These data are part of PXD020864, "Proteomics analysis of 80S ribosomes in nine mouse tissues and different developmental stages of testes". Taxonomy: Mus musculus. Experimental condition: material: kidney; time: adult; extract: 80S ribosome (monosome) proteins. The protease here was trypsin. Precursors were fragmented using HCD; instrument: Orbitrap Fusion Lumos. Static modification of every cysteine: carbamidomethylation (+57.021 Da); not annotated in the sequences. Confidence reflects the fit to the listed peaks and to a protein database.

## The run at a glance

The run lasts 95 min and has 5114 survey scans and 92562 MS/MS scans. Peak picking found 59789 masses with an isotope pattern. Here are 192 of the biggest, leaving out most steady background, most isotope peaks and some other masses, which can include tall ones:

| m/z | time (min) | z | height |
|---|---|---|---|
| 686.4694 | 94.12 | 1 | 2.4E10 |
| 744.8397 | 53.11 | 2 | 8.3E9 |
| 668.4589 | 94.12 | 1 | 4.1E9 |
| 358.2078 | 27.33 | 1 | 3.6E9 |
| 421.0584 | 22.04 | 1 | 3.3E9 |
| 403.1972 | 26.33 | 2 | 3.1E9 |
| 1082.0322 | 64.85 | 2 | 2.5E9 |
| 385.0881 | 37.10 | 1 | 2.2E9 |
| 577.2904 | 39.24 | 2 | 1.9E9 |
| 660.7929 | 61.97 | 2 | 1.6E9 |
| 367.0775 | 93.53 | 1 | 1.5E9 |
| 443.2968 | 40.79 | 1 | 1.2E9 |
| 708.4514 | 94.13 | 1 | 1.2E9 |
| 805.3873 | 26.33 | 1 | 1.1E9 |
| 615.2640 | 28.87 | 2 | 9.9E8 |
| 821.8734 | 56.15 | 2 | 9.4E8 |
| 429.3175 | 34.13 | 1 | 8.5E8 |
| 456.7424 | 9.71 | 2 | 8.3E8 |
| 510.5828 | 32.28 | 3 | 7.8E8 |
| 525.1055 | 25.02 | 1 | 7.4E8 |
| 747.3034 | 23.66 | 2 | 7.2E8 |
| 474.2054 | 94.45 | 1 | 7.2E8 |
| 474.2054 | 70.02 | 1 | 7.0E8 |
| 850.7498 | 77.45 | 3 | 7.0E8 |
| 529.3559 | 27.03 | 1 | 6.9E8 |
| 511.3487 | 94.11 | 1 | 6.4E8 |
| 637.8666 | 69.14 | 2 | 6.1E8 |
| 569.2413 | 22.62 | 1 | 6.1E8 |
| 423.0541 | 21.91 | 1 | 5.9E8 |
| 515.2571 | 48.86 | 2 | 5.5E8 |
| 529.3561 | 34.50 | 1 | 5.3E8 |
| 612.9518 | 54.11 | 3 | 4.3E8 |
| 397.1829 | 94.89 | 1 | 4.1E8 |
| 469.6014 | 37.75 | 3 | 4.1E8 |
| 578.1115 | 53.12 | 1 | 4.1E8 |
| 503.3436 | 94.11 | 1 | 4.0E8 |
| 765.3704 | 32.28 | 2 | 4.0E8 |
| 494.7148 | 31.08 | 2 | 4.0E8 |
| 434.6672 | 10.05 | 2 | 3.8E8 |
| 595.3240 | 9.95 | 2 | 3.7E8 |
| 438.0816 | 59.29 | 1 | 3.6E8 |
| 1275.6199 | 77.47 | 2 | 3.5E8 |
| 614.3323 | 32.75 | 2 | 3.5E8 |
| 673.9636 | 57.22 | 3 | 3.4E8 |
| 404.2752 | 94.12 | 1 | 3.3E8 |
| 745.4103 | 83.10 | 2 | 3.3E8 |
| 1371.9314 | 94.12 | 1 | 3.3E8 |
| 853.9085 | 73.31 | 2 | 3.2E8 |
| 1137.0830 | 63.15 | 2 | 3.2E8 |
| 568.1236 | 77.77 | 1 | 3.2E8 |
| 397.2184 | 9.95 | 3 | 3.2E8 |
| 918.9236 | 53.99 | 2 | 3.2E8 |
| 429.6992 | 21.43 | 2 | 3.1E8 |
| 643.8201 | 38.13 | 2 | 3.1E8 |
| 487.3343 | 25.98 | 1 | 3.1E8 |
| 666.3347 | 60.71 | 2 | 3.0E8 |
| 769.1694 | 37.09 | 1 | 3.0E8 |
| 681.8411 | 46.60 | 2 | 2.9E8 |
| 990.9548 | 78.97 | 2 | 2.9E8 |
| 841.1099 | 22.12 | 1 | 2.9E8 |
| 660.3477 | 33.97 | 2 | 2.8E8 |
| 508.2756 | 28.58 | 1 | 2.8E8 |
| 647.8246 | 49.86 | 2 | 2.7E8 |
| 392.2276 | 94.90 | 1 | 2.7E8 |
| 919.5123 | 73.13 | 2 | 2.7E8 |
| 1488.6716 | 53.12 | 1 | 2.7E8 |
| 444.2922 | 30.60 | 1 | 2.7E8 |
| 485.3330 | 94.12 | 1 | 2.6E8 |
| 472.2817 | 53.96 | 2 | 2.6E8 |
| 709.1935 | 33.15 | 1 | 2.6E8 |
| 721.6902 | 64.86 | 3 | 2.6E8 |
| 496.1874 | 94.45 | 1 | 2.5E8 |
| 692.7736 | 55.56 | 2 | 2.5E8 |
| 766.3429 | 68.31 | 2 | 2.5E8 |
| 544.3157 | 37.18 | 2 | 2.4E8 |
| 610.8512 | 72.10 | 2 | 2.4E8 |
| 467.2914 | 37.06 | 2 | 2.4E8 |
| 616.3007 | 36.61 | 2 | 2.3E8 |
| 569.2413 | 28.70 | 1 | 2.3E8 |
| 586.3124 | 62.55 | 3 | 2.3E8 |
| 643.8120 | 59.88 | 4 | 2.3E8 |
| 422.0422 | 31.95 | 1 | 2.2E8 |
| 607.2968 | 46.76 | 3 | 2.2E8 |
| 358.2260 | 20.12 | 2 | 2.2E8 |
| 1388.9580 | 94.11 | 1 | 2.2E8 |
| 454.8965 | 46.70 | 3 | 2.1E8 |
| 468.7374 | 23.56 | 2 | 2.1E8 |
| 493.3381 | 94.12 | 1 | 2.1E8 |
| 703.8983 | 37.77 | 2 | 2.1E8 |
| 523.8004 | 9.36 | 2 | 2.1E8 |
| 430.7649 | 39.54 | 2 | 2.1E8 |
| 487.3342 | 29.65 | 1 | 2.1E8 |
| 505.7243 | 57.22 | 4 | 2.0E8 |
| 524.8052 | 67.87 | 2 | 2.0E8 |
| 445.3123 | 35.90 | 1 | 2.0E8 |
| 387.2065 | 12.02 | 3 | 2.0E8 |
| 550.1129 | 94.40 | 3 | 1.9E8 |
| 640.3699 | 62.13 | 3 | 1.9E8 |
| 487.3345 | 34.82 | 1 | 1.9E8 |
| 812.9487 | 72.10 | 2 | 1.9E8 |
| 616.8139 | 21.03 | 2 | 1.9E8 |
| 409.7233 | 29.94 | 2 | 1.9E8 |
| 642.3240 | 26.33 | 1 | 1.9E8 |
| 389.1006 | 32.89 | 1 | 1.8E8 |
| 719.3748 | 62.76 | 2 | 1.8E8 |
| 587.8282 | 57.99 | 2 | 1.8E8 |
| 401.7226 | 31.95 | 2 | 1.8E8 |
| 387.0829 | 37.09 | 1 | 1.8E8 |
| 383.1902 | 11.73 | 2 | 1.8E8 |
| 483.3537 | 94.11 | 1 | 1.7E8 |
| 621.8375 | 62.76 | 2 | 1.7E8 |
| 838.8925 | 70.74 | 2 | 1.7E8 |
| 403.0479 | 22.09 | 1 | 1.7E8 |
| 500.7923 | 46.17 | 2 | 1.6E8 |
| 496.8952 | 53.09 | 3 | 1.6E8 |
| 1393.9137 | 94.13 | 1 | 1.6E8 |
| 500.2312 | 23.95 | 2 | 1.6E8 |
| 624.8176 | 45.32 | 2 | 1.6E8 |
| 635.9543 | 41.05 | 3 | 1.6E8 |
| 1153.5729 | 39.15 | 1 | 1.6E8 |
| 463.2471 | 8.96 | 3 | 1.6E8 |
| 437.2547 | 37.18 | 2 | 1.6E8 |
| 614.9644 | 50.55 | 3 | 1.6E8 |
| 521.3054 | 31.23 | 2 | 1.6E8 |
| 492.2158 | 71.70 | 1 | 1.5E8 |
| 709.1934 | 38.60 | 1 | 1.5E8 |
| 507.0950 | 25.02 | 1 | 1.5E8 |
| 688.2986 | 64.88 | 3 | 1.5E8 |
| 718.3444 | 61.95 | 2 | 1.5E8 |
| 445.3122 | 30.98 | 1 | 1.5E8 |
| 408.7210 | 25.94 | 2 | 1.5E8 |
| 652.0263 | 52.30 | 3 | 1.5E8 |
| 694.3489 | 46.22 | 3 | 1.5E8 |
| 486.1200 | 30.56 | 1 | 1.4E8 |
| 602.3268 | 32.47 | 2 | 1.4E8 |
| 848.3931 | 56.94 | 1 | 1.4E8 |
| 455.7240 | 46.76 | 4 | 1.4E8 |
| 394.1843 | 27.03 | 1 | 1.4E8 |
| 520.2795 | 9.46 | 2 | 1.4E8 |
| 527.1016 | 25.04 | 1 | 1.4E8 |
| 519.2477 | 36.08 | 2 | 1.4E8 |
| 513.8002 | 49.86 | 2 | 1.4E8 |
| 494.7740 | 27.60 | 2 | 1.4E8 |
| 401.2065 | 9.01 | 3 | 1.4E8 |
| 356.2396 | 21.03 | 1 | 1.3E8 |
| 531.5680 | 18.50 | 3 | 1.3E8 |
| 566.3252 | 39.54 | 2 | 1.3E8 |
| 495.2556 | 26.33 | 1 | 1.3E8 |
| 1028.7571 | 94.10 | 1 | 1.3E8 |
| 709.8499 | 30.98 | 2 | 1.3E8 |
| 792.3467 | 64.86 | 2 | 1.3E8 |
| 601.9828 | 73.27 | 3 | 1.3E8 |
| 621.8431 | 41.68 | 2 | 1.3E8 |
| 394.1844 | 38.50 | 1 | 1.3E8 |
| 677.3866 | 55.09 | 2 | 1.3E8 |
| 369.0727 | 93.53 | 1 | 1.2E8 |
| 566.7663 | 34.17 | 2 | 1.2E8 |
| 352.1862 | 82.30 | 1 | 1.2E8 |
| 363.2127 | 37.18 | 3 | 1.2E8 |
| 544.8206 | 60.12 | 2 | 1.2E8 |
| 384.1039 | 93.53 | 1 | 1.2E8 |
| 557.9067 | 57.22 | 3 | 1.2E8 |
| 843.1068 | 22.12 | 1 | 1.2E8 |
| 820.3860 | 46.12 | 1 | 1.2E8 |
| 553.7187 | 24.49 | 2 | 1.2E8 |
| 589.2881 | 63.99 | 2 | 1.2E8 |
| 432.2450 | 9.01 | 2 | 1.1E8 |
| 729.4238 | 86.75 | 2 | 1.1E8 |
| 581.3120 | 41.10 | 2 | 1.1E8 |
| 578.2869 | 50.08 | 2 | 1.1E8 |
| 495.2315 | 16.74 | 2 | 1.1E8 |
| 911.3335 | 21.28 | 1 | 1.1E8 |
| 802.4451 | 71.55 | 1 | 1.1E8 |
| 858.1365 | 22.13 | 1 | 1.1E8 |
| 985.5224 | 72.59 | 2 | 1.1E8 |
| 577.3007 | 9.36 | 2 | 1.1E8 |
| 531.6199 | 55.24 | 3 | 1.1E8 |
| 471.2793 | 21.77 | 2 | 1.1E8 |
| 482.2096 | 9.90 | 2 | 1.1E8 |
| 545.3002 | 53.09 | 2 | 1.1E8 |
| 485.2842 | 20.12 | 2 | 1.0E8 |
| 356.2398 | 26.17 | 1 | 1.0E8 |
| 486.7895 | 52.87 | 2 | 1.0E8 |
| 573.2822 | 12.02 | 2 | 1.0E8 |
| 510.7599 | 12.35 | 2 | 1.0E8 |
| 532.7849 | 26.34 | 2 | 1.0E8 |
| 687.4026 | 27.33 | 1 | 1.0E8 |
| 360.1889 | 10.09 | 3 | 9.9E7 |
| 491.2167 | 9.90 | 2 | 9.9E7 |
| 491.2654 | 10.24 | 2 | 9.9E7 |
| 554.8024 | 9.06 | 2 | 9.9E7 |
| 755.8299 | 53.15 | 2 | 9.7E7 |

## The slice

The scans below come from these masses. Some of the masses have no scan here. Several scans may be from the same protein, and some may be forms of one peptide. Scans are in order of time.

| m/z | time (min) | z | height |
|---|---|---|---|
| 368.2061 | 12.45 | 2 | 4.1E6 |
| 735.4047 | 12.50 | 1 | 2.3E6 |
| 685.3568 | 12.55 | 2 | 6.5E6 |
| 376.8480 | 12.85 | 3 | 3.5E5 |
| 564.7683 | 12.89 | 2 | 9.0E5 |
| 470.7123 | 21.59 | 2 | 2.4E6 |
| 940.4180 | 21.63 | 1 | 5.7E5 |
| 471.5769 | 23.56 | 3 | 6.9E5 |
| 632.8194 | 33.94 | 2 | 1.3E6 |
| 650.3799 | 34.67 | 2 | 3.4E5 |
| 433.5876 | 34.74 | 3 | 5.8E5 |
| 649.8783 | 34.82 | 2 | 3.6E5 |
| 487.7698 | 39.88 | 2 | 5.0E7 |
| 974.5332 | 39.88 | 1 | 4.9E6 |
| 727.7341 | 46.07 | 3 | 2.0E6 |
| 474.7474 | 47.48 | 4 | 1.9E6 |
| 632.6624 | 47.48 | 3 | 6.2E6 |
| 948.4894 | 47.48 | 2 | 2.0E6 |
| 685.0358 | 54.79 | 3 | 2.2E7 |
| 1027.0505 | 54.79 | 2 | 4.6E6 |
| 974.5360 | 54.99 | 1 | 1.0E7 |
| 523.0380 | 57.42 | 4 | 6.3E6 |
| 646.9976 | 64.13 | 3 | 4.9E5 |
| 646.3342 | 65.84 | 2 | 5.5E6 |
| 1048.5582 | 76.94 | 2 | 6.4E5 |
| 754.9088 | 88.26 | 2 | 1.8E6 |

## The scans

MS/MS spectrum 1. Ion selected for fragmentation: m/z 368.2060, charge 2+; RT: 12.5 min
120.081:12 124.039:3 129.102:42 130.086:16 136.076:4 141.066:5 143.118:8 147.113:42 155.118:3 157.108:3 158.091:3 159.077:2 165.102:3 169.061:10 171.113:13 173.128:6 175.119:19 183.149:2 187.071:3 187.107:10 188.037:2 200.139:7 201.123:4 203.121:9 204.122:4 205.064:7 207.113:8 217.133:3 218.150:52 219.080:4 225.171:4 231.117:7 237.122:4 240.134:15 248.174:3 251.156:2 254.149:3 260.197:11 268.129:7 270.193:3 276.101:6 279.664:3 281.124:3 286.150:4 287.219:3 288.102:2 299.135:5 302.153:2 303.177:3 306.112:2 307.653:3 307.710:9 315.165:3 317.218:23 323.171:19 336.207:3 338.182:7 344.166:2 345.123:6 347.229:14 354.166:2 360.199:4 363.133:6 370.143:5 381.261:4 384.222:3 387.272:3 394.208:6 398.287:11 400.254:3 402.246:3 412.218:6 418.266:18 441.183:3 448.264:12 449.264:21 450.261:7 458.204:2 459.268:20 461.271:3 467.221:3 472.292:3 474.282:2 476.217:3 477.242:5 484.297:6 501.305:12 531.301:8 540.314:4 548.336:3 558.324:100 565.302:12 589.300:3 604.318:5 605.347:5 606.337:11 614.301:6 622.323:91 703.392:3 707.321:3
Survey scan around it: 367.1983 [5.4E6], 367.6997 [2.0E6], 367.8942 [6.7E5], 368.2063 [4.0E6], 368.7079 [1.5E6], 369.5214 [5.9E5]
Ion assignments:
| m/z | ion |
|---|---|
| 147.113 | y1 +K |
| 260.197 | y2 +L |
| 347.229 | y3 +S |
| 418.266 | y4 +A |
| 565.302 | y5 +M[Oxidation] |
| 622.323 | y6 +G |
| 171.113 | b2 +IG |
| 476.217 | b5 +M[Oxidation]AS |
| 589.300 | b6 +L |
| 129.102 | y1-H2O |
| 130.086 | y1-NH3 |
| 400.254 | y4-H2O |
| 201.123 | y4-NH3++ |
| 501.305 | y5-CH4SO |
| 558.324 | y6-CH4SO |
| 604.318 | y6-H2O |
| 254.149 | b3-CH4SO |
| 412.218 | b5-CH4SO |
| 458.204 | b5-H2O |
| 143.118 | a2 |
| 336.207 | precursor-CH4SO++ |
| 276.101 | internal GM[Oxidation]A |
| 288.102 | internal M[Oxidation]AS-H2O |
| 306.112 | internal M[Oxidation]AS |
| 363.133 | internal GM[Oxidation]AS |
Best candidate: IGM[Oxidation]ASLK (prob. 99%)

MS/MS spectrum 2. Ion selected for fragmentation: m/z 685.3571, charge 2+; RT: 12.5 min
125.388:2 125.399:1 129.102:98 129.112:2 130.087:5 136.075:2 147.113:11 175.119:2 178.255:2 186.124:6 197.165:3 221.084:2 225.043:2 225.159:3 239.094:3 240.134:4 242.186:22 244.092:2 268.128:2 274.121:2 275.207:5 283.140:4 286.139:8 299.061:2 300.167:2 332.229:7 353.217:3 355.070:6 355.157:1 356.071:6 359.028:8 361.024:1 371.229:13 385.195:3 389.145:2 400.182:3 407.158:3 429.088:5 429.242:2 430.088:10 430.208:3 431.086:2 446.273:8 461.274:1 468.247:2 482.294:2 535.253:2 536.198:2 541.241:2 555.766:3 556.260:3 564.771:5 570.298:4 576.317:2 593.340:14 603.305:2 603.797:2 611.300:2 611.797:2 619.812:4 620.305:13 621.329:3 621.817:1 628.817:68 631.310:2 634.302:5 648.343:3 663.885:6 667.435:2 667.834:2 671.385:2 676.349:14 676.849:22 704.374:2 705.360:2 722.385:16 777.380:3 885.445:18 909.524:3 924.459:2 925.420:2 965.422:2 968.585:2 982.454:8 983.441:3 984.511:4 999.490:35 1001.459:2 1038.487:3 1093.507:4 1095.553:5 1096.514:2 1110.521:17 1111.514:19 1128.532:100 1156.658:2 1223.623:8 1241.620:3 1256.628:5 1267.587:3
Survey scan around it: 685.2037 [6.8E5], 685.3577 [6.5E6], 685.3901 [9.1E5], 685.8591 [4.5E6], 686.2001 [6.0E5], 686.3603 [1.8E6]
Ion assignments:
| m/z | ion |
|---|---|
| 147.113 | y1 +K |
| 275.207 | y2 +K |
| 332.229 | y3 +G |
| 446.273 | y4 +N |
| 593.340 | y5 +F |
| 722.385 | y6 +E |
| 885.445 | y7 +Y |
| 999.490 | y8 +N |
| 1128.532 | y9 +E |
| 564.771 | y9++ |
| 1256.628 | y10 +K |
| 628.817 | y10++ |
| 242.186 | b2 +IK |
| 371.229 | b3 +E |
| 777.380 | b6 +NYE |
| 1038.487 | b8 +FN |
| 129.102 | y1-H2O |
| 130.087 | y1-NH3 |
| 429.242 | y4-NH3 |
| 576.317 | y5-NH3 |
| 704.374 | y6-H2O |
| 705.360 | y6-NH3 |
| 982.454 | y8-NH3 |
| 1110.521 | y9-H2O |
| 1111.514 | y9-NH3 |
| 555.766 | y9-H2O++ |
| 556.260 | y9-NH3++ |
| 619.812 | y10-H2O++ |
| 620.305 | y10-NH3++ |
| 225.159 | b2-NH3 |
| 353.217 | b3-H2O |
| 468.247 | b4-NH3 |
| 631.310 | b5-NH3 |
| 603.305 | b10-H2O++ |
| 603.797 | b10-NH3++ |
| 676.349 | precursor-H2O++ |
| 676.849 | precursor-NH3++ |
| 186.124 | internal GK |
| 244.092 | internal EN |
| 300.167 | internal NGK |
| 389.145 | internal ENY-H2O |
| 407.158 | internal ENY |
| 535.253 | internal KENY |
| 536.198 | internal ENYE |
| 136.075 | imm(Y) |
Best candidate: IKENYEFNGKK (prob. 99%)

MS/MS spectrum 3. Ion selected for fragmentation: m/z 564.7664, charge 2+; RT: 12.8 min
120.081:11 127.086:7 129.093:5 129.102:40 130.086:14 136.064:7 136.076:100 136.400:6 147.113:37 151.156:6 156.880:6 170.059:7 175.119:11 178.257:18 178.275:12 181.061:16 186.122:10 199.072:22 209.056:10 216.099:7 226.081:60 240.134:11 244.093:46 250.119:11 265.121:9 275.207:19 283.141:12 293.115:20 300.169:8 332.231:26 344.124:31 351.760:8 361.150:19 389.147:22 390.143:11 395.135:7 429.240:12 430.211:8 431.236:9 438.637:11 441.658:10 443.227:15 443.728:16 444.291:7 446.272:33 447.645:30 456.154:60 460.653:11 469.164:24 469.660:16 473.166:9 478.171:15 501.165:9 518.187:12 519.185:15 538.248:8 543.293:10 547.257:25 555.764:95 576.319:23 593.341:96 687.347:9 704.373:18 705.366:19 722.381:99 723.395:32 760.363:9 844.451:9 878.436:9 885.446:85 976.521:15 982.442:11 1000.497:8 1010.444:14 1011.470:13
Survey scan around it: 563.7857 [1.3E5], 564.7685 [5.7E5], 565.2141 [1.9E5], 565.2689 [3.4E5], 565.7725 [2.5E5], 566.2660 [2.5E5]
Against scan 2, this peptide measures about 241.18 Da lighter. Recurring here: that scan's y1, y2, y3, y4, y5, y6 and y7.
Ion assignments:
| m/z | ion |
|---|---|
| 147.113 | y1 +K |
| 275.207 | y2 +K |
| 332.231 | y3 +G |
| 446.272 | y4 +N |
| 593.341 | y5 +F |
| 722.381 | y6 +E |
| 885.446 | y7 +Y |
| 443.227 | y7++ |
| 244.093 | b2 +EN |
| 129.102 | y1-H2O |
| 130.086 | y1-NH3 |
| 576.319 | y5-NH3 |
| 704.373 | y6-H2O |
| 226.081 | b2-H2O |
| 389.147 | b3-H2O |
| 518.187 | b4-H2O |
| 216.099 | a2 |
| 555.764 | precursor-H2O++ |
| 186.122 | internal GK |
| 265.121 | internal YE-CO |
| 293.115 | internal YE |
| 300.169 | internal NGK |
| 120.081 | imm(F) |
| 136.076 | imm(Y) |
| 443.728 | y7++ 13C |
Best candidate: ENYEFNGKK (prob. 99%)

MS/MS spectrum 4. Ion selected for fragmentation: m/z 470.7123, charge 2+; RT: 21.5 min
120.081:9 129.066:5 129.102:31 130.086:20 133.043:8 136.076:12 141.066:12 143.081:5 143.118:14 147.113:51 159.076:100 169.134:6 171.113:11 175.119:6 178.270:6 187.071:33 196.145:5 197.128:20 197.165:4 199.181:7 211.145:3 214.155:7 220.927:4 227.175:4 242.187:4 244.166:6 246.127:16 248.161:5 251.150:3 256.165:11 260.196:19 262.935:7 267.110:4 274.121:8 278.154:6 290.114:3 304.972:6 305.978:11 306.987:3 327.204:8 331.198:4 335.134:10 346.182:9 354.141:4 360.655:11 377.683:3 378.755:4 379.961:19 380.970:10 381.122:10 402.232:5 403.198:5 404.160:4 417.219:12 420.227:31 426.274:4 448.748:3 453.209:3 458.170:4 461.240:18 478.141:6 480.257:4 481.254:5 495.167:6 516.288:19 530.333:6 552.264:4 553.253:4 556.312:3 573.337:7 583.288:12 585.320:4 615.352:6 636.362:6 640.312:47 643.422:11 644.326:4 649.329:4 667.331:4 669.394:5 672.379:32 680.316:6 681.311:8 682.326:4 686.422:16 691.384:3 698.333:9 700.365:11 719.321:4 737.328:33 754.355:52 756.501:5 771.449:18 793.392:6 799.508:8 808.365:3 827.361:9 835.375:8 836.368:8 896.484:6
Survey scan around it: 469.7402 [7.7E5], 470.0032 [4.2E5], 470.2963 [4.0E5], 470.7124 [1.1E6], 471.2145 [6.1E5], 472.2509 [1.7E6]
Ion assignments:
| m/z | ion |
|---|---|
| 147.113 | y1 +K |
| 260.196 | y2 +I |
| 420.227 | y3 +C |
| 583.288 | y4 +Y |
| 640.312 | y5 +G |
| 754.355 | y6 +N |
| 377.683 | y6++ |
| 187.071 | b2 +DA |
| 129.102 | y1-H2O |
| 130.086 | y1-NH3 |
| 242.187 | y2-H2O |
| 403.198 | y3-NH3 |
| 737.328 | y6-NH3 |
| 808.365 | y7-NH3 |
| 159.076 | a2 |
| 335.134 | internal NGY |
| 381.122 | internal GYC |
| 495.167 | internal NGYC |
| 133.043 | imm(C(cam)) |
| 136.076 | imm(Y) |
Best candidate: DANGYCIK (prob. 99%)
Apparently also in the isolation window: AVVGVVAGGGR, 2+, precursor 471.28. Ions: b2 171.113, y1 175.119, b4 327.204, y4 346.182, y5 417.219, b5 426.274, y6 516.288, y8 672.379, y9 771.449

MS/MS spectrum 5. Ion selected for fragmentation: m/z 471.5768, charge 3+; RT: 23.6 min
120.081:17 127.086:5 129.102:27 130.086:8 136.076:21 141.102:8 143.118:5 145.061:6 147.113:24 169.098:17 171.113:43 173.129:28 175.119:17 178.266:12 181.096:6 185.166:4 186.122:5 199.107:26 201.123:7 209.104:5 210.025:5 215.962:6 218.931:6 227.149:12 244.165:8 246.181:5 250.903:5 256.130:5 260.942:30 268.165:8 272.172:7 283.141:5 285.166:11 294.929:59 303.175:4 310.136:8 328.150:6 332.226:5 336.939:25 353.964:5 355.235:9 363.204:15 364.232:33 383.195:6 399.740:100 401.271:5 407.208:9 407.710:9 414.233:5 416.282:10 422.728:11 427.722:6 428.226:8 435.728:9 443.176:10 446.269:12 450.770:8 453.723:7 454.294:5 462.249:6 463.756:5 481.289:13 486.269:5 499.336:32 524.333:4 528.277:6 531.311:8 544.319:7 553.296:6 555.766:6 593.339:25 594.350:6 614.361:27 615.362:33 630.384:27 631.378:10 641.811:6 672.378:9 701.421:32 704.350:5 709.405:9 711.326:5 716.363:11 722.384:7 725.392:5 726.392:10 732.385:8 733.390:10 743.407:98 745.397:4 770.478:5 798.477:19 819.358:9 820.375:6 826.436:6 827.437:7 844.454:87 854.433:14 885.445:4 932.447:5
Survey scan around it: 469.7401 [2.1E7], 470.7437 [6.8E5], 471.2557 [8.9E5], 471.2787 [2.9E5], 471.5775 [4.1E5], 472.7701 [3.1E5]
Relative to scan 2, this peptide measures about 43.01 Da heavier. Shared peaks include that scan's y1, y3, y4, y5, y6 and y7. Shifted by that mass: that scan's b3 to 414.233, b6 to 820.375.
Ion assignments:
| m/z | ion |
|---|---|
| 147.113 | y1 +K |
| 332.226 | y3 +GK |
| 446.269 | y4 +N |
| 593.339 | y5 +F |
| 722.384 | y6 +E |
| 885.445 | y7 +Y |
| 414.233 | b3 +[Carbamyl]-IKE |
| 528.277 | b4 +N |
| 820.375 | b6 +YE |
| 130.086 | y1-NH3 |
| 555.766 | y9-H2O++ |
| 268.165 | b2-NH3 |
| 199.107 | b3-NH3++ |
| 256.130 | b4-NH3++ |
| 129.102 | a1 |
| 120.081 | imm(F) |
| 136.076 | imm(Y) |
Best candidate: [Carbamyl]-IKENYEFNGKK (prob. 70%)

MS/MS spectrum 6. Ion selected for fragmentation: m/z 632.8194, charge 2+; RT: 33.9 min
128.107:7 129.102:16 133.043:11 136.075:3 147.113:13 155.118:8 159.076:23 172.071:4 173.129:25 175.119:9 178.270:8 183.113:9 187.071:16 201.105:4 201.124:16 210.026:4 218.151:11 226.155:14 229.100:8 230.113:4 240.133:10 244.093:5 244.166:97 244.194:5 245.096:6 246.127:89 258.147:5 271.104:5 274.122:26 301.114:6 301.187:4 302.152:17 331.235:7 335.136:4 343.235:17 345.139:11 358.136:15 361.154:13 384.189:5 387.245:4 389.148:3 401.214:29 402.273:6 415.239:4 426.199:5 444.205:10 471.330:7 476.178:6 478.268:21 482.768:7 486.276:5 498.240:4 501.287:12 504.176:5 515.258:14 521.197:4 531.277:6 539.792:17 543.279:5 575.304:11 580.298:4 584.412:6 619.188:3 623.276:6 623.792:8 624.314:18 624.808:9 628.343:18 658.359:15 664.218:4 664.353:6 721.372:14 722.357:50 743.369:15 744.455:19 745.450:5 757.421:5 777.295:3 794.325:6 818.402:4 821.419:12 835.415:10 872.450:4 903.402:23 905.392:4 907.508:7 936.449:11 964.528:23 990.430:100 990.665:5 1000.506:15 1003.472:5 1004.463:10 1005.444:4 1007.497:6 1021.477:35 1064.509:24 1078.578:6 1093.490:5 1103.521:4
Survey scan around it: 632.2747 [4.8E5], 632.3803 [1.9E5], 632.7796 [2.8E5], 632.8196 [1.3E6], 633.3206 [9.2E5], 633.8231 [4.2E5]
Against scan 4, this peptide measures about 324.21 Da heavier. The peaks in common include that scan's b2 and y1. Moved by the same mass, divided by the ion's charge: that scan's y2 to 584.412 (y5 here), y4 to 907.508 (y7 here), y5 to 964.528 (y8 here), y6 to 1078.578 (y9 here), y6++ to 539.792 (y9++ here).
Ion assignments:
| m/z | ion |
|---|---|
| 147.113 | y1 +K |
| 244.166 | y2 +P |
| 343.235 | y3 +V |
| 471.330 | y4 +K |
| 584.412 | y5 +I |
| 907.508 | y7 +YC |
| 964.528 | y8 +G |
| 482.768 | y8++ |
| 1078.578 | y9 +N |
| 539.792 | y9++ |
| 575.304 | y10++ +A |
| 187.071 | b2 +DA |
| 301.114 | b3 +N |
| 358.136 | b4 +G |
| 521.197 | b5 +Y |
| 1021.477 | b9 |
| 129.102 | y1-H2O |
| 226.155 | y2-H2O |
| 531.277 | y9-NH3++ |
| 504.176 | b5-NH3 |
| 777.295 | b7-NH3 |
| 1003.472 | b9-H2O |
| 159.076 | a2 |
| 624.314 | precursor-NH3++ |
| 335.136 | internal NGY |
| 501.287 | internal CIKV |
| 133.043 | imm(C(cam)) |
| 136.075 | imm(Y) |
Best candidate: DANGYCIKVPK (prob. 99%)
Apparently also in the isolation window: CLSCDLNPER, 2+, precursor 632.28. Ions: y1 175.119, b2 274.122, b3 361.154, y3 401.214, y4 515.258, y5 628.343, y6 743.369, y7 903.402, y8 990.430, y9 1103.521

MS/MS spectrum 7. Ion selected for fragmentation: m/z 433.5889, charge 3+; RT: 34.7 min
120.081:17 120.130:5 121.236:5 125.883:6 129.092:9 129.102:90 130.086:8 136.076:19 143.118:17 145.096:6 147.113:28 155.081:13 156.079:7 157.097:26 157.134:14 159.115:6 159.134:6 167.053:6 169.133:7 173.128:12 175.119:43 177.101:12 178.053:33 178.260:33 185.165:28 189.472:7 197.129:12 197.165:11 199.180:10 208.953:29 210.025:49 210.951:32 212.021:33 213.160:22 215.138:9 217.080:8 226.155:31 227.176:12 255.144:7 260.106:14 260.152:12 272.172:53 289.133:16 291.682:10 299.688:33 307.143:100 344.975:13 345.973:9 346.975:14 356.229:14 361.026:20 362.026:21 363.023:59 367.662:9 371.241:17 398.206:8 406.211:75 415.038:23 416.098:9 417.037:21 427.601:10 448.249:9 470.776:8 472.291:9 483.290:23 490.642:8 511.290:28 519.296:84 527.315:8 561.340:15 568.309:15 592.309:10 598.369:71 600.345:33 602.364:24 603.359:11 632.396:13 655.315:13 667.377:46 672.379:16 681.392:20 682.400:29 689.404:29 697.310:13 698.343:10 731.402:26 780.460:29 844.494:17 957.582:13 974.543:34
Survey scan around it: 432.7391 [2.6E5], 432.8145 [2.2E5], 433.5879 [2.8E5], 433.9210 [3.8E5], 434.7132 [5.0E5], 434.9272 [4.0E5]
Ion assignments:
| m/z | ion |
|---|---|
| 147.113 | y1 +K |
| 307.143 | y2 +C |
| 406.211 | y3 +V |
| 519.296 | y4 +L |
| 260.152 | y4++ |
| 689.404 | y6 +GL |
| 974.543 | y9 +GEV |
| 600.345 | y11++ +PK |
| 197.129 | b2 +VP |
| 511.290 | b5 +KGE |
| 667.377 | b7 +VG |
| 780.460 | b8 +L |
| 129.102 | y1-H2O |
| 130.086 | y1-NH3 |
| 289.133 | y2-H2O |
| 672.379 | y6-NH3 |
| 568.309 | b11-NH3++ |
| 169.133 | a2 |
| 483.290 | a5 |
Best candidate: VPKGEVGLLVCK (prob. 99%)

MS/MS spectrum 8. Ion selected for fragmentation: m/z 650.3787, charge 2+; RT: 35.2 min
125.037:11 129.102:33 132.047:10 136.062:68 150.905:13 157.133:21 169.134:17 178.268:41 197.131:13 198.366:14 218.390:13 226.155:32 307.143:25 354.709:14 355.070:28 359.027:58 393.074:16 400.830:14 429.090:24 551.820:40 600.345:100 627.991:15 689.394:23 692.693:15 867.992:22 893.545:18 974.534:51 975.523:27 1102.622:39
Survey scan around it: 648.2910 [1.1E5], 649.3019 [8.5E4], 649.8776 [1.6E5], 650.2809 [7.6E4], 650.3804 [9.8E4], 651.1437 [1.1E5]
Ion assignments:
| m/z | ion |
|---|---|
| 307.143 | y2 +CK |
| 689.394 | y6 |
| 974.534 | y9 +GEV |
| 1102.622 | y10 +K |
| 551.820 | y10++ |
| 600.345 | y11++ +P |
| 197.131 | b2 +VP |
| 893.545 | b9 |
| 129.102 | y1-H2O |
| 169.134 | a2 |
| 226.155 | internal PK |
Best candidate: VPKGEVGLLVCK as its M+1 isotope (prob. 99%)

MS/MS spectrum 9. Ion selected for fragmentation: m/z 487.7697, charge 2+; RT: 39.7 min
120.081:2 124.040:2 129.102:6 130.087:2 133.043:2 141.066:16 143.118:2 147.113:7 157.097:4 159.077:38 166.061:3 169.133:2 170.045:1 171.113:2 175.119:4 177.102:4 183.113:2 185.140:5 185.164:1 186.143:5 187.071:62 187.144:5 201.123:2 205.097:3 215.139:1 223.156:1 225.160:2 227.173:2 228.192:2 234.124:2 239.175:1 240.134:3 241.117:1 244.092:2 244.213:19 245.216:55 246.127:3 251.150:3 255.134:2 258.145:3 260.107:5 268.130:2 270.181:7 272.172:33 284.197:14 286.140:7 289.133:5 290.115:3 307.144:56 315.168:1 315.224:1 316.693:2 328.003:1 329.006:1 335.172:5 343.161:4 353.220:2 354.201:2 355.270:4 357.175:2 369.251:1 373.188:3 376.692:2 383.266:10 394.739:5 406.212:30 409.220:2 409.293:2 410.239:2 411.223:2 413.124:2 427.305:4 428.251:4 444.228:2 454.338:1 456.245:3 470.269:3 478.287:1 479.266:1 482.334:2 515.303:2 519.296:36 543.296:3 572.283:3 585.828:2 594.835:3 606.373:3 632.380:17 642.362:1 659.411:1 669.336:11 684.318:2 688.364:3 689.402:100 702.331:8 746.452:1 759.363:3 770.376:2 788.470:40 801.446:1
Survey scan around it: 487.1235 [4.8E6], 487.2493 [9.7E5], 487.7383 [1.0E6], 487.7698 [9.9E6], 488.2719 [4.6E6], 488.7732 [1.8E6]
Compared with scan 7, the neutral mass is about 324.22 Da lighter. Shared peaks include that scan's y1, y2, y3, y4 and y6. Shifted by that mass: scan 7's b5 to 187.071 (b2 here), b7 to 343.161 (b4 here), b8 to 456.245 (b5 here).
Ion assignments:
| m/z | ion |
|---|---|
| 147.113 | y1 +K |
| 307.144 | y2 +C |
| 406.212 | y3 +V |
| 519.296 | y4 +L |
| 632.380 | y5 +L |
| 316.693 | y5++ |
| 689.402 | y6 +G |
| 788.470 | y7 +V |
| 394.739 | y7++ |
| 187.071 | b2 +GE |
| 286.140 | b3 +V |
| 343.161 | b4 +G |
| 456.245 | b5 +L |
| 129.102 | y1-H2O |
| 130.087 | y1-NH3 |
| 289.133 | y2-H2O |
| 290.115 | y2-NH3 |
| 268.130 | b3-H2O |
| 159.077 | a2 |
| 258.145 | a3 |
| 315.168 | a4 |
| 428.251 | a5 |
| 143.118 | internal GL-CO |
| 157.097 | internal VG |
| 171.113 | internal GL |
| 227.173 | internal LL |
| 260.107 | internal VC |
| 270.181 | internal VGL |
| 284.197 | internal GLL |
| 373.188 | internal LVC |
| 383.266 | internal VGLL |
| 133.043 | imm(C(cam)) |
Best candidate: GEVGLLVCK (prob. 99%)

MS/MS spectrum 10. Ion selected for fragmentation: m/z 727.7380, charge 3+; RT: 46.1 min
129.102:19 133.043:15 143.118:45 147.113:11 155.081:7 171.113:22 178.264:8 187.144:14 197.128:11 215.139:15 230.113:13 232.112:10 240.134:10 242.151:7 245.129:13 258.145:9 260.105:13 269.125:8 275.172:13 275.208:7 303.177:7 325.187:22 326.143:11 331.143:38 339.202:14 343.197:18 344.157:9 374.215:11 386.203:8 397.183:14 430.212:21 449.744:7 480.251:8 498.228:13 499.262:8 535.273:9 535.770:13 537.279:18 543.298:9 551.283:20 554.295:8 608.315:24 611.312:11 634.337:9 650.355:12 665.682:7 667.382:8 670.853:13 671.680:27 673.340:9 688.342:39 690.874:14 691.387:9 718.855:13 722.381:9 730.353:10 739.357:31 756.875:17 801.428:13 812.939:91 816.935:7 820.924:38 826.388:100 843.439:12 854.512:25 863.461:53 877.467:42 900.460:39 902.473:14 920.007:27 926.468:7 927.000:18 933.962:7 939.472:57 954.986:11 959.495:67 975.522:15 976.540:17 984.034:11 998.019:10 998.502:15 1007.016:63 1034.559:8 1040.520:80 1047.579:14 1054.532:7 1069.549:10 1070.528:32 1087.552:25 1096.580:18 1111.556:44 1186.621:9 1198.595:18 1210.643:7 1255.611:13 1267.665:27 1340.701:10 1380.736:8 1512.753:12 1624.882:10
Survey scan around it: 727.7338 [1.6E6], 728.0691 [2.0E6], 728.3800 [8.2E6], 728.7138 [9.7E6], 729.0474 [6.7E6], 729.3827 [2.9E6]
Ion assignments:
| m/z | ion |
|---|---|
| 147.113 | y1 +K |
| 275.208 | y2 +K |
| 976.540 | y9 |
| 1047.579 | y10 +A |
| 1210.643 | y11 +Y |
| 1267.665 | y12 +G |
| 634.337 | y12++ |
| 1380.736 | y13 +I |
| 690.874 | y13++ |
| 1624.882 | y15 +PF |
| 812.939 | y15++ |
| 863.461 | y16++ +T |
| 920.007 | y17++ +L |
| 984.034 | y18++ +Q |
| 1034.559 | y19++ +T |
| 215.139 | b2 +IT |
| 343.197 | b3 +Q |
| 129.102 | y1-H2O |
| 975.522 | y18-NH3++ |
| 197.128 | b2-H2O |
| 325.187 | b3-H2O |
| 187.144 | a2 |
Best candidate: ITQLTPFIGYAGGKTQTEKK (prob. 90%)
Apparently also in the isolation window: AGAGSATLSMAYAGAR, 2+, precursor 727.86. Ions: y3 303.177, b5 344.157, y4 374.215, y5 537.279, y6 608.315, y7 739.357, y8 826.388, y9 939.472, y10 1040.520, y11 1111.556, y12 1198.595, y13 1255.611

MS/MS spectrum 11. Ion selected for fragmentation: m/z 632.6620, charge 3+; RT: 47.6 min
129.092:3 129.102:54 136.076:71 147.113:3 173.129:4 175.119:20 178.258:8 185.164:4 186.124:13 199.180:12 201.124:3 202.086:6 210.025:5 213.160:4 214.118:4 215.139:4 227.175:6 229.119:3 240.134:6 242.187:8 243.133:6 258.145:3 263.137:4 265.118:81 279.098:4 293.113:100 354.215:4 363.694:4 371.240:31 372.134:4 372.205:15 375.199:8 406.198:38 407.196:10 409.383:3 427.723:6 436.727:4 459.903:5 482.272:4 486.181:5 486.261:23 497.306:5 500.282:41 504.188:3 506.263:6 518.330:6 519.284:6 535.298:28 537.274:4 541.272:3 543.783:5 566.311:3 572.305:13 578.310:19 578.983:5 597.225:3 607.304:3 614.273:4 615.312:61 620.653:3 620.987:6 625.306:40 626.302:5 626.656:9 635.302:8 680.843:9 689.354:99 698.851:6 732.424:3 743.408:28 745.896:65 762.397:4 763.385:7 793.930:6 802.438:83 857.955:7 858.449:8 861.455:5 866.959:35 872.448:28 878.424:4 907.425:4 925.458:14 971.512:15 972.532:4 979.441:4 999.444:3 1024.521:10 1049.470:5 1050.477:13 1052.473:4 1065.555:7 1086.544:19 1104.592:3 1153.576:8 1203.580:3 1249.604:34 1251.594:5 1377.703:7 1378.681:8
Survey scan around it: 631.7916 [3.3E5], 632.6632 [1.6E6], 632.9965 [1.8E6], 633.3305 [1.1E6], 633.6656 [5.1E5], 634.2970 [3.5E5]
Ion assignments:
| m/z | ion |
|---|---|
| 175.119 | y1 +R |
| 371.240 | y3 +PV |
| 186.124 | y3++ |
| 500.282 | y4 +E |
| 615.312 | y5 +D |
| 743.408 | y6 +K |
| 372.205 | y6++ |
| 872.448 | y7 +E |
| 436.727 | y7++ |
| 971.512 | y8 +V |
| 486.261 | y8++ |
| 1086.544 | y9 +D |
| 1249.604 | y10 +Y |
| 625.306 | y10++ |
| 1377.703 | y11 +K |
| 689.354 | y11++ |
| 745.896 | y12++ +I |
| 802.438 | y13++ +L |
| 535.298 | y13+++ |
| 866.959 | y14++ +E |
| 578.310 | y14+++ |
| 293.113 | b2 +YE |
| 406.198 | b3 +L |
| 519.284 | b4 +I |
| 925.458 | b7 +KYD |
| 1153.576 | b9 +VE |
| 698.851 | b11++ +KD |
| 354.215 | y3-NH3 |
| 482.272 | y4-H2O |
| 363.694 | y6-NH3++ |
| 427.723 | y7-H2O++ |
| 680.843 | y11-NH3++ |
| 793.930 | y13-NH3++ |
| 857.955 | y14-H2O++ |
| 858.449 | y14-NH3++ |
| 1378.681 | b11-H2O |
| 265.118 | a2 |
| 626.656 | precursor-H2O+++ |
| 199.180 | internal LI-CO |
| 201.124 | internal VE-CO |
| 215.139 | internal EL-CO |
| 227.175 | internal LI |
| 229.119 | internal VE |
| 240.134 | internal EK-H2O |
| 242.187 | internal IK |
| 243.133 | internal EL |
| 258.145 | internal EK |
| 279.098 | internal YD |
| 506.263 | internal KYDV |
| 518.330 | internal LIKY |
| 136.076 | imm(Y) |
Best candidate: YELIKYDVEKDEPVR (prob. 99%)

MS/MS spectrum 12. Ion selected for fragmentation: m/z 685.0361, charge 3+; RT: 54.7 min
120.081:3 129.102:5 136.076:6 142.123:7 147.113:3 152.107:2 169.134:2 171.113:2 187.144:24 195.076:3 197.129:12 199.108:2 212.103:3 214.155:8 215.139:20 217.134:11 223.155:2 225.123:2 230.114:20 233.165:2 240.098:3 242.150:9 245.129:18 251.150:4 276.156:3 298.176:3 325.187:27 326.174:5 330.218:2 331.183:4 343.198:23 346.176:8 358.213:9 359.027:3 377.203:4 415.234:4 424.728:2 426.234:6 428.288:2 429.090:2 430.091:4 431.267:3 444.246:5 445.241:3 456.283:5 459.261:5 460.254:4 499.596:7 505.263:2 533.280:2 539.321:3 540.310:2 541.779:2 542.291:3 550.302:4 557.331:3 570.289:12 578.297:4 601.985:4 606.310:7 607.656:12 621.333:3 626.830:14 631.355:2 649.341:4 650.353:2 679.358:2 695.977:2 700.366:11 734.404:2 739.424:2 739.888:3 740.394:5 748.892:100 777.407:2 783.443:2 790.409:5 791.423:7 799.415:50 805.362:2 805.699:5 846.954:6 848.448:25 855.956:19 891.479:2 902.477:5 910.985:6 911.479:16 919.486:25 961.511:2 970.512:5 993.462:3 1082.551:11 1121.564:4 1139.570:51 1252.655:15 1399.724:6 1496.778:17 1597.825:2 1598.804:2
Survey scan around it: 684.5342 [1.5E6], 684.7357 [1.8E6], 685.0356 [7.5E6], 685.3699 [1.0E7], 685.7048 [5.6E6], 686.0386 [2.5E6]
Compared with scan 10, this peptide measures about 128.11 Da lighter. The peaks in common include scan 10's b2, b3 and y1. Moved by the same mass, divided by the ion's charge: scan 10's y9 to 848.448 (y8 here), y10 to 919.486 (y9 here), y11 to 1082.551 (y10 here), y12 to 1139.570 (y11 here), y12++ to 570.289 (y11++ here).
Ion assignments:
| m/z | ion |
|---|---|
| 147.113 | y1 +K |
| 276.156 | y2 +E |
| 377.203 | y3 +T |
| 505.263 | y4 +Q |
| 606.310 | y5 +T |
| 734.404 | y6 +K |
| 791.423 | y7 +G |
| 848.448 | y8 +G |
| 424.728 | y8++ |
| 919.486 | y9 +A |
| 1082.551 | y10 +Y |
| 541.779 | y10++ |
| 1139.570 | y11 +G |
| 570.289 | y11++ |
| 1252.655 | y12 +I |
| 626.830 | y12++ |
| 1399.724 | y13 +F |
| 700.366 | y13++ |
| 1496.778 | y14 +P |
| 748.892 | y14++ |
| 1597.825 | y15 +T |
| 799.415 | y15++ |
| 855.956 | y16++ +L |
| 970.512 | y18++ +TQ |
| 215.139 | b2 +IT |
| 343.198 | b3 +Q |
| 456.283 | b4 +L |
| 557.331 | b5 +T |
| 129.102 | y1-H2O |
| 1121.564 | y11-H2O |
| 739.888 | y14-H2O++ |
| 790.409 | y15-H2O++ |
| 846.954 | y16-H2O++ |
| 910.985 | y17-H2O++ |
| 911.479 | y17-NH3++ |
| 961.511 | y18-H2O++ |
| 197.129 | b2-H2O |
| 325.187 | b3-H2O |
| 326.174 | b3-NH3 |
| 539.321 | b5-H2O |
| 783.443 | b7-H2O |
| 187.144 | a2 |
| 428.288 | a4 |
| 679.358 | precursor-NH3+++ |
| 171.113 | internal IG |
| 199.108 | internal TP |
| 212.103 | internal TQ-H2O |
| 214.155 | internal QL-CO |
| 217.134 | internal PF-CO |
| 230.114 | internal TQ |
| 242.150 | internal QL |
| 245.129 | internal PF |
| 346.176 | internal TPF |
| 358.213 | internal PFI |
| 415.234 | internal PFIG |
| 444.246 | internal TQLT |
| 459.261 | internal LTPF |
| 578.297 | internal PFIGY |
| 120.081 | imm(F) |
| 136.076 | imm(Y) |
| 740.394 | y14-H2O++ 13C |
Best candidate: ITQLTPFIGYAGGKTQTEK (prob. 99%)

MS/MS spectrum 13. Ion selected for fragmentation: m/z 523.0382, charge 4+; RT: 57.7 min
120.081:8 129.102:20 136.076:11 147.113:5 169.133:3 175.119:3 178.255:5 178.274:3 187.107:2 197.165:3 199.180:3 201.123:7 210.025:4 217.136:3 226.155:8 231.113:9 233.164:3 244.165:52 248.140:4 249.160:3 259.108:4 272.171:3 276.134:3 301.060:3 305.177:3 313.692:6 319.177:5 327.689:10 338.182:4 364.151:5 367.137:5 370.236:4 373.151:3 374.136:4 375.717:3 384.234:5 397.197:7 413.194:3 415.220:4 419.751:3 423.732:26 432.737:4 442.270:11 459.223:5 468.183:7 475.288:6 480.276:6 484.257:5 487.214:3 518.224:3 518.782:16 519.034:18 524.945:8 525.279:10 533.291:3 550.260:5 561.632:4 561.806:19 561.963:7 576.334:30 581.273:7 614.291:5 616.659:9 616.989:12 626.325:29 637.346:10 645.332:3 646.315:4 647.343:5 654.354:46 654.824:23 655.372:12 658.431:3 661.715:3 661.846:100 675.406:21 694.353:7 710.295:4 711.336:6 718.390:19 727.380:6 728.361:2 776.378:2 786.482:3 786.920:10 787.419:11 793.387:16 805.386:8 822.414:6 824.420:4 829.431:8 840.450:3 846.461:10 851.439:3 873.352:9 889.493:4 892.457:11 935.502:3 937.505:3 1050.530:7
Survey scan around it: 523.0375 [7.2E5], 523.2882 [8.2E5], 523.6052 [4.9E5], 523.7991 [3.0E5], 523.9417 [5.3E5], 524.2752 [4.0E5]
Ion assignments:
| m/z | ion |
|---|---|
| 175.119 | y1 +R |
| 272.171 | y2 +P |
| 846.461 | y7 |
| 423.732 | y7++ |
| 480.276 | y8++ +L |
| 561.806 | y9++ +Y |
| 626.325 | y10++ +E |
| 661.846 | y11++ +A |
| 718.390 | y12++ +I |
| 786.920 | y13++ +H |
| 524.945 | y13+++ |
| 616.659 | y15+++ +FQ |
| 654.354 | y16+++ +L |
| 327.689 | b5++ |
| 384.234 | b6++ +I |
| 419.751 | b7++ +A |
| 829.431 | y7-NH3 |
| 415.220 | y7-NH3++ |
| 637.346 | b5-NH3 |
| 319.177 | b5-NH3++ |
| 375.717 | b6-NH3++ |
| 787.419 | b13-NH3++ |
| 518.782 | precursor-NH3++++ |
| 248.140 | internal FQ-CO |
| 276.134 | internal FQ |
| 364.151 | internal AEY |
| 413.194 | internal FQH |
| 120.081 | imm(F) |
| 136.076 | imm(Y) |
| 519.034 | precursor-NH3++++ 13C |
| 525.279 | y13+++ 13C |
| 616.989 | y15+++ 13C |
Best candidate: KLFQHIAEYLPSYARPR (prob. 99%)
Apparently also in the isolation window: FKGPFTDVVTTNLK, 3+, precursor 522.96. Ions: y1 147.113, y4 475.288, y5 576.334, y6 675.406, b7 793.387, b8 892.457

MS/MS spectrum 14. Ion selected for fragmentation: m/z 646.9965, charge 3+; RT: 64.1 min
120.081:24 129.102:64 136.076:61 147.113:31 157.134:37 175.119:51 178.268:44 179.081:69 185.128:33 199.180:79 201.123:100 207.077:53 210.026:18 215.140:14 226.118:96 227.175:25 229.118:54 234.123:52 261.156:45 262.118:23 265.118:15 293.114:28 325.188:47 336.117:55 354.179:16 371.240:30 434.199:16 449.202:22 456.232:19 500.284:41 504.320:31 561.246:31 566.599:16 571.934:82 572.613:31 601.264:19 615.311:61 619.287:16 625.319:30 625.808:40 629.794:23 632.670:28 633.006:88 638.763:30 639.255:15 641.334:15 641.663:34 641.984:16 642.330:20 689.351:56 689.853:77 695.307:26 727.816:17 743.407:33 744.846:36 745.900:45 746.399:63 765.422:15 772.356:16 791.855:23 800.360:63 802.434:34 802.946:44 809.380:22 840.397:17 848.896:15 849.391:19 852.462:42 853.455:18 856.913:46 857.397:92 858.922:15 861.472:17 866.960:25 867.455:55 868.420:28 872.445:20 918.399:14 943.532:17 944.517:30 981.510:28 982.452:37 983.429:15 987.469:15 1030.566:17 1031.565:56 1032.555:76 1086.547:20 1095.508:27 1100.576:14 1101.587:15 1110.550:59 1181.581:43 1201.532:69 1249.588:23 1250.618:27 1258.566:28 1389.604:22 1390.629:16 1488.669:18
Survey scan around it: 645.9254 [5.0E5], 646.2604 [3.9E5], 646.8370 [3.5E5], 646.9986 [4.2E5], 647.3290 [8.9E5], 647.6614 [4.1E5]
Against scan 11, the neutral mass is about 43.00 Da heavier. Recurring here: that scan's y6, y7, y9, y10, y11++, y12++, y13++ and y14++. Shifted by that mass: that scan's b2 to 336.117, b3 to 449.202.
Ion assignments:
| m/z | ion |
|---|---|
| 175.119 | y1 +R |
| 371.240 | y3 +PV |
| 500.284 | y4 +E |
| 615.311 | y5 +D |
| 743.407 | y6 +K |
| 872.445 | y7 +E |
| 1086.547 | y9 +DV |
| 1249.588 | y10 +Y |
| 689.351 | y11++ +K |
| 745.900 | y12++ +I |
| 802.434 | y13++ +L |
| 866.960 | y14++ +E |
| 207.077 | b1 +[Carbamyl]-Y |
| 336.117 | b2 +E |
| 449.202 | b3 +L |
| 853.455 | b6 +IKY |
| 179.081 | a1 |
| 641.334 | precursor-NH3+++ |
| 136.076 | imm(Y) |
| 689.853 | y11++ 13C |
| 746.399 | y12++ 13C |
Best candidate: [Carbamyl]-YELIKYDVEKDEPVR (prob. 90%)

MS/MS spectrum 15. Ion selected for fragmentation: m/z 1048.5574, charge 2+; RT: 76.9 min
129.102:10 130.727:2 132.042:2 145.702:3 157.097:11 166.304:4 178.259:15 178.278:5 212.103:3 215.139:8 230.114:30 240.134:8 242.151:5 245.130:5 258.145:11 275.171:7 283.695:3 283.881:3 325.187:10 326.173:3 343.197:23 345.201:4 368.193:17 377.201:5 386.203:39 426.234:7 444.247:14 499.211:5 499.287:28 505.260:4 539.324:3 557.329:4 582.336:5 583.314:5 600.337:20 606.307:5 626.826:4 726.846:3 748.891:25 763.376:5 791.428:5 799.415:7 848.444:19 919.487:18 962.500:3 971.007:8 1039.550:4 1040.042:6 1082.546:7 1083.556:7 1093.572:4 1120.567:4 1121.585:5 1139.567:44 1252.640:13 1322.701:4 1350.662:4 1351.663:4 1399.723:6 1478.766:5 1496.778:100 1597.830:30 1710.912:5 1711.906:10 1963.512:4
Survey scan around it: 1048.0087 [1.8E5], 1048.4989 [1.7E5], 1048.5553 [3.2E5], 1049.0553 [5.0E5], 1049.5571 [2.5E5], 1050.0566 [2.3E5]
Compared with scan 12, this peptide measures about 43.01 Da heavier. Shared peaks include that scan's y11, y12, y12++, y13, y14, y14++, y15 and y15++. Moved by the same mass: scan 12's b2 to 258.145, b3 to 386.203, b4 to 499.287, b5 to 600.337.
Ion assignments:
| m/z | ion |
|---|---|
| 377.201 | y3 +TEK |
| 505.260 | y4 +Q |
| 606.307 | y5 +T |
| 791.428 | y7 +GK |
| 848.444 | y8 +G |
| 919.487 | y9 +A |
| 1082.546 | y10 +Y |
| 1139.567 | y11 +G |
| 1252.640 | y12 +I |
| 626.826 | y12++ |
| 1399.723 | y13 +F |
| 1496.778 | y14 +P |
| 748.891 | y14++ |
| 1597.830 | y15 +T |
| 799.415 | y15++ |
| 1710.912 | y16 +L |
| 157.097 | b1 +[Carbamyl]-I |
| 258.145 | b2 +T |
| 386.203 | b3 +Q |
| 499.287 | b4 +L |
| 600.337 | b5 +T |
| 1478.766 | y14-H2O |
| 240.134 | b2-H2O |
| 368.193 | b3-H2O |
| 582.336 | b5-H2O |
| 583.314 | b5-NH3 |
| 129.102 | a1 |
| 1039.550 | precursor-H2O++ |
| 1040.042 | precursor-NH3++ |
| 212.103 | internal TQ-H2O |
| 215.139 | internal LT |
| 230.114 | internal TQ |
| 242.151 | internal QL |
| 245.130 | internal PF |
| 325.187 | internal TQL-H2O |
| 343.197 | internal TQL |
| 444.247 | internal TQLT |
| 1083.556 | y10 13C |
Best candidate: [Carbamyl]-ITQLTPFIGYAGGKTQTEK (prob. 85%)

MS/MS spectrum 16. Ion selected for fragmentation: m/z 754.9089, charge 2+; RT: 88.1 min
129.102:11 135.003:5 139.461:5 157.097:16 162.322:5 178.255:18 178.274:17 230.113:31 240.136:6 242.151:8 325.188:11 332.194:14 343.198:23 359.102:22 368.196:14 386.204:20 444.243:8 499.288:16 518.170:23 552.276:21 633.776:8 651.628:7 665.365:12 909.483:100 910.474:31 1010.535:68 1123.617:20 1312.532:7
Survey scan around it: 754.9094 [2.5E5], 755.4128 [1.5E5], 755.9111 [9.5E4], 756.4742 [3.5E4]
Compared with scan 15, this peptide measures about 587.30 Da lighter. Recurring here: that scan's b1, b3 and b4. Moved by the same mass: that scan's y9 to 332.194 (y4 here), y11 to 552.276 (y6 here), y14 to 909.483 (y9 here), y15 to 1010.535 (y10 here), y16 to 1123.617 (y11 here).
Ion assignments:
| m/z | ion |
|---|---|
| 332.194 | y4 |
| 552.276 | y6 +GY |
| 665.365 | y7 +I |
| 909.483 | y9 +PF |
| 1010.535 | y10 +T |
| 1123.617 | y11 +L |
| 157.097 | b1 +[Carbamyl]-I |
| 386.204 | b3 +TQ |
| 499.288 | b4 +L |
| 240.136 | b2-H2O |
| 368.196 | b3-H2O |
| 129.102 | a1 |
| 230.113 | internal TQ |
| 242.151 | internal QL |
| 325.188 | internal TQL-H2O |
| 343.198 | internal TQL |
| 444.243 | internal TQLT |
Best candidate: [Carbamyl]-ITQLTPFIGYAGGK (prob. 90%)

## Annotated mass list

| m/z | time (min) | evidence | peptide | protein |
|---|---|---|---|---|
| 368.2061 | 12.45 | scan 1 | IGM[Oxidation]ASLK | Slc27a2 |
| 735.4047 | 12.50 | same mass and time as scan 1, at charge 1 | IGM[Oxidation]ASLK | Slc27a2 |
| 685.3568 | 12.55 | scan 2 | IKENYEFNGKK | Slc27a2 |
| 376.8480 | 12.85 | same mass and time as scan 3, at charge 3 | ENYEFNGKK | Slc27a2 |
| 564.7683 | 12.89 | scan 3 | ENYEFNGKK | Slc27a2 |
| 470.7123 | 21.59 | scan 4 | DANGYCIK | Slc27a2 |
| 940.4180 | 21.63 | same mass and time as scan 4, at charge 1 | DANGYCIK | Slc27a2 |
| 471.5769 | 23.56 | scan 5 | [Carbamyl]-IKENYEFNGKK (uncertain) | Slc27a2, if the peptide is right |
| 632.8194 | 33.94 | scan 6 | DANGYCIKVPK | Slc27a2 |
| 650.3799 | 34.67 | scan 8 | VPKGEVGLLVCK as its M+1 isotope | Slc27a2 |
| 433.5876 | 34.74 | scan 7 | VPKGEVGLLVCK | Slc27a2 |
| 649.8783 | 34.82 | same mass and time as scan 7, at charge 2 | VPKGEVGLLVCK | Slc27a2 |
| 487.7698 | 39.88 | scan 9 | GEVGLLVCK | Slc27a2 |
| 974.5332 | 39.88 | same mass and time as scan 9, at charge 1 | GEVGLLVCK | Slc27a2 |
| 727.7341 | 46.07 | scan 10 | ITQLTPFIGYAGGKTQTEKK | Slc27a2 |
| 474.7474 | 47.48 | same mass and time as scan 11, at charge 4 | YELIKYDVEKDEPVR | Slc27a2 |
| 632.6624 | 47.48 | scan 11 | YELIKYDVEKDEPVR | Slc27a2 |
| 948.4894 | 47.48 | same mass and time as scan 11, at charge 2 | YELIKYDVEKDEPVR | Slc27a2 |
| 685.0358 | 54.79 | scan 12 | ITQLTPFIGYAGGKTQTEK | Slc27a2 |
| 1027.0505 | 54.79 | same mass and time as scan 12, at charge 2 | ITQLTPFIGYAGGKTQTEK | Slc27a2 |
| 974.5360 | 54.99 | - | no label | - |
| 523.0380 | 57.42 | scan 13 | KLFQHIAEYLPSYARPR | Slc27a2 |
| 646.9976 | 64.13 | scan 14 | [Carbamyl]-YELIKYDVEKDEPVR | Slc27a2 |
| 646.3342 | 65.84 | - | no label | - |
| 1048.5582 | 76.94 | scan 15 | [Carbamyl]-ITQLTPFIGYAGGKTQTEK | Slc27a2 |
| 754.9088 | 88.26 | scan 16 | [Carbamyl]-ITQLTPFIGYAGGK | Slc27a2 |

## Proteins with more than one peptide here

- Scans 1, 2, 3, 4, 6, 7, 8, 9, 10, 11, 12, 13, 14, 15 and 16: 12 peptides of Long-chain fatty acid transport protein 2 (Slc27a2, O35488). These scans cover residues 394-448 and 524-557 of its 620 residues. Scan 5 may belong here too.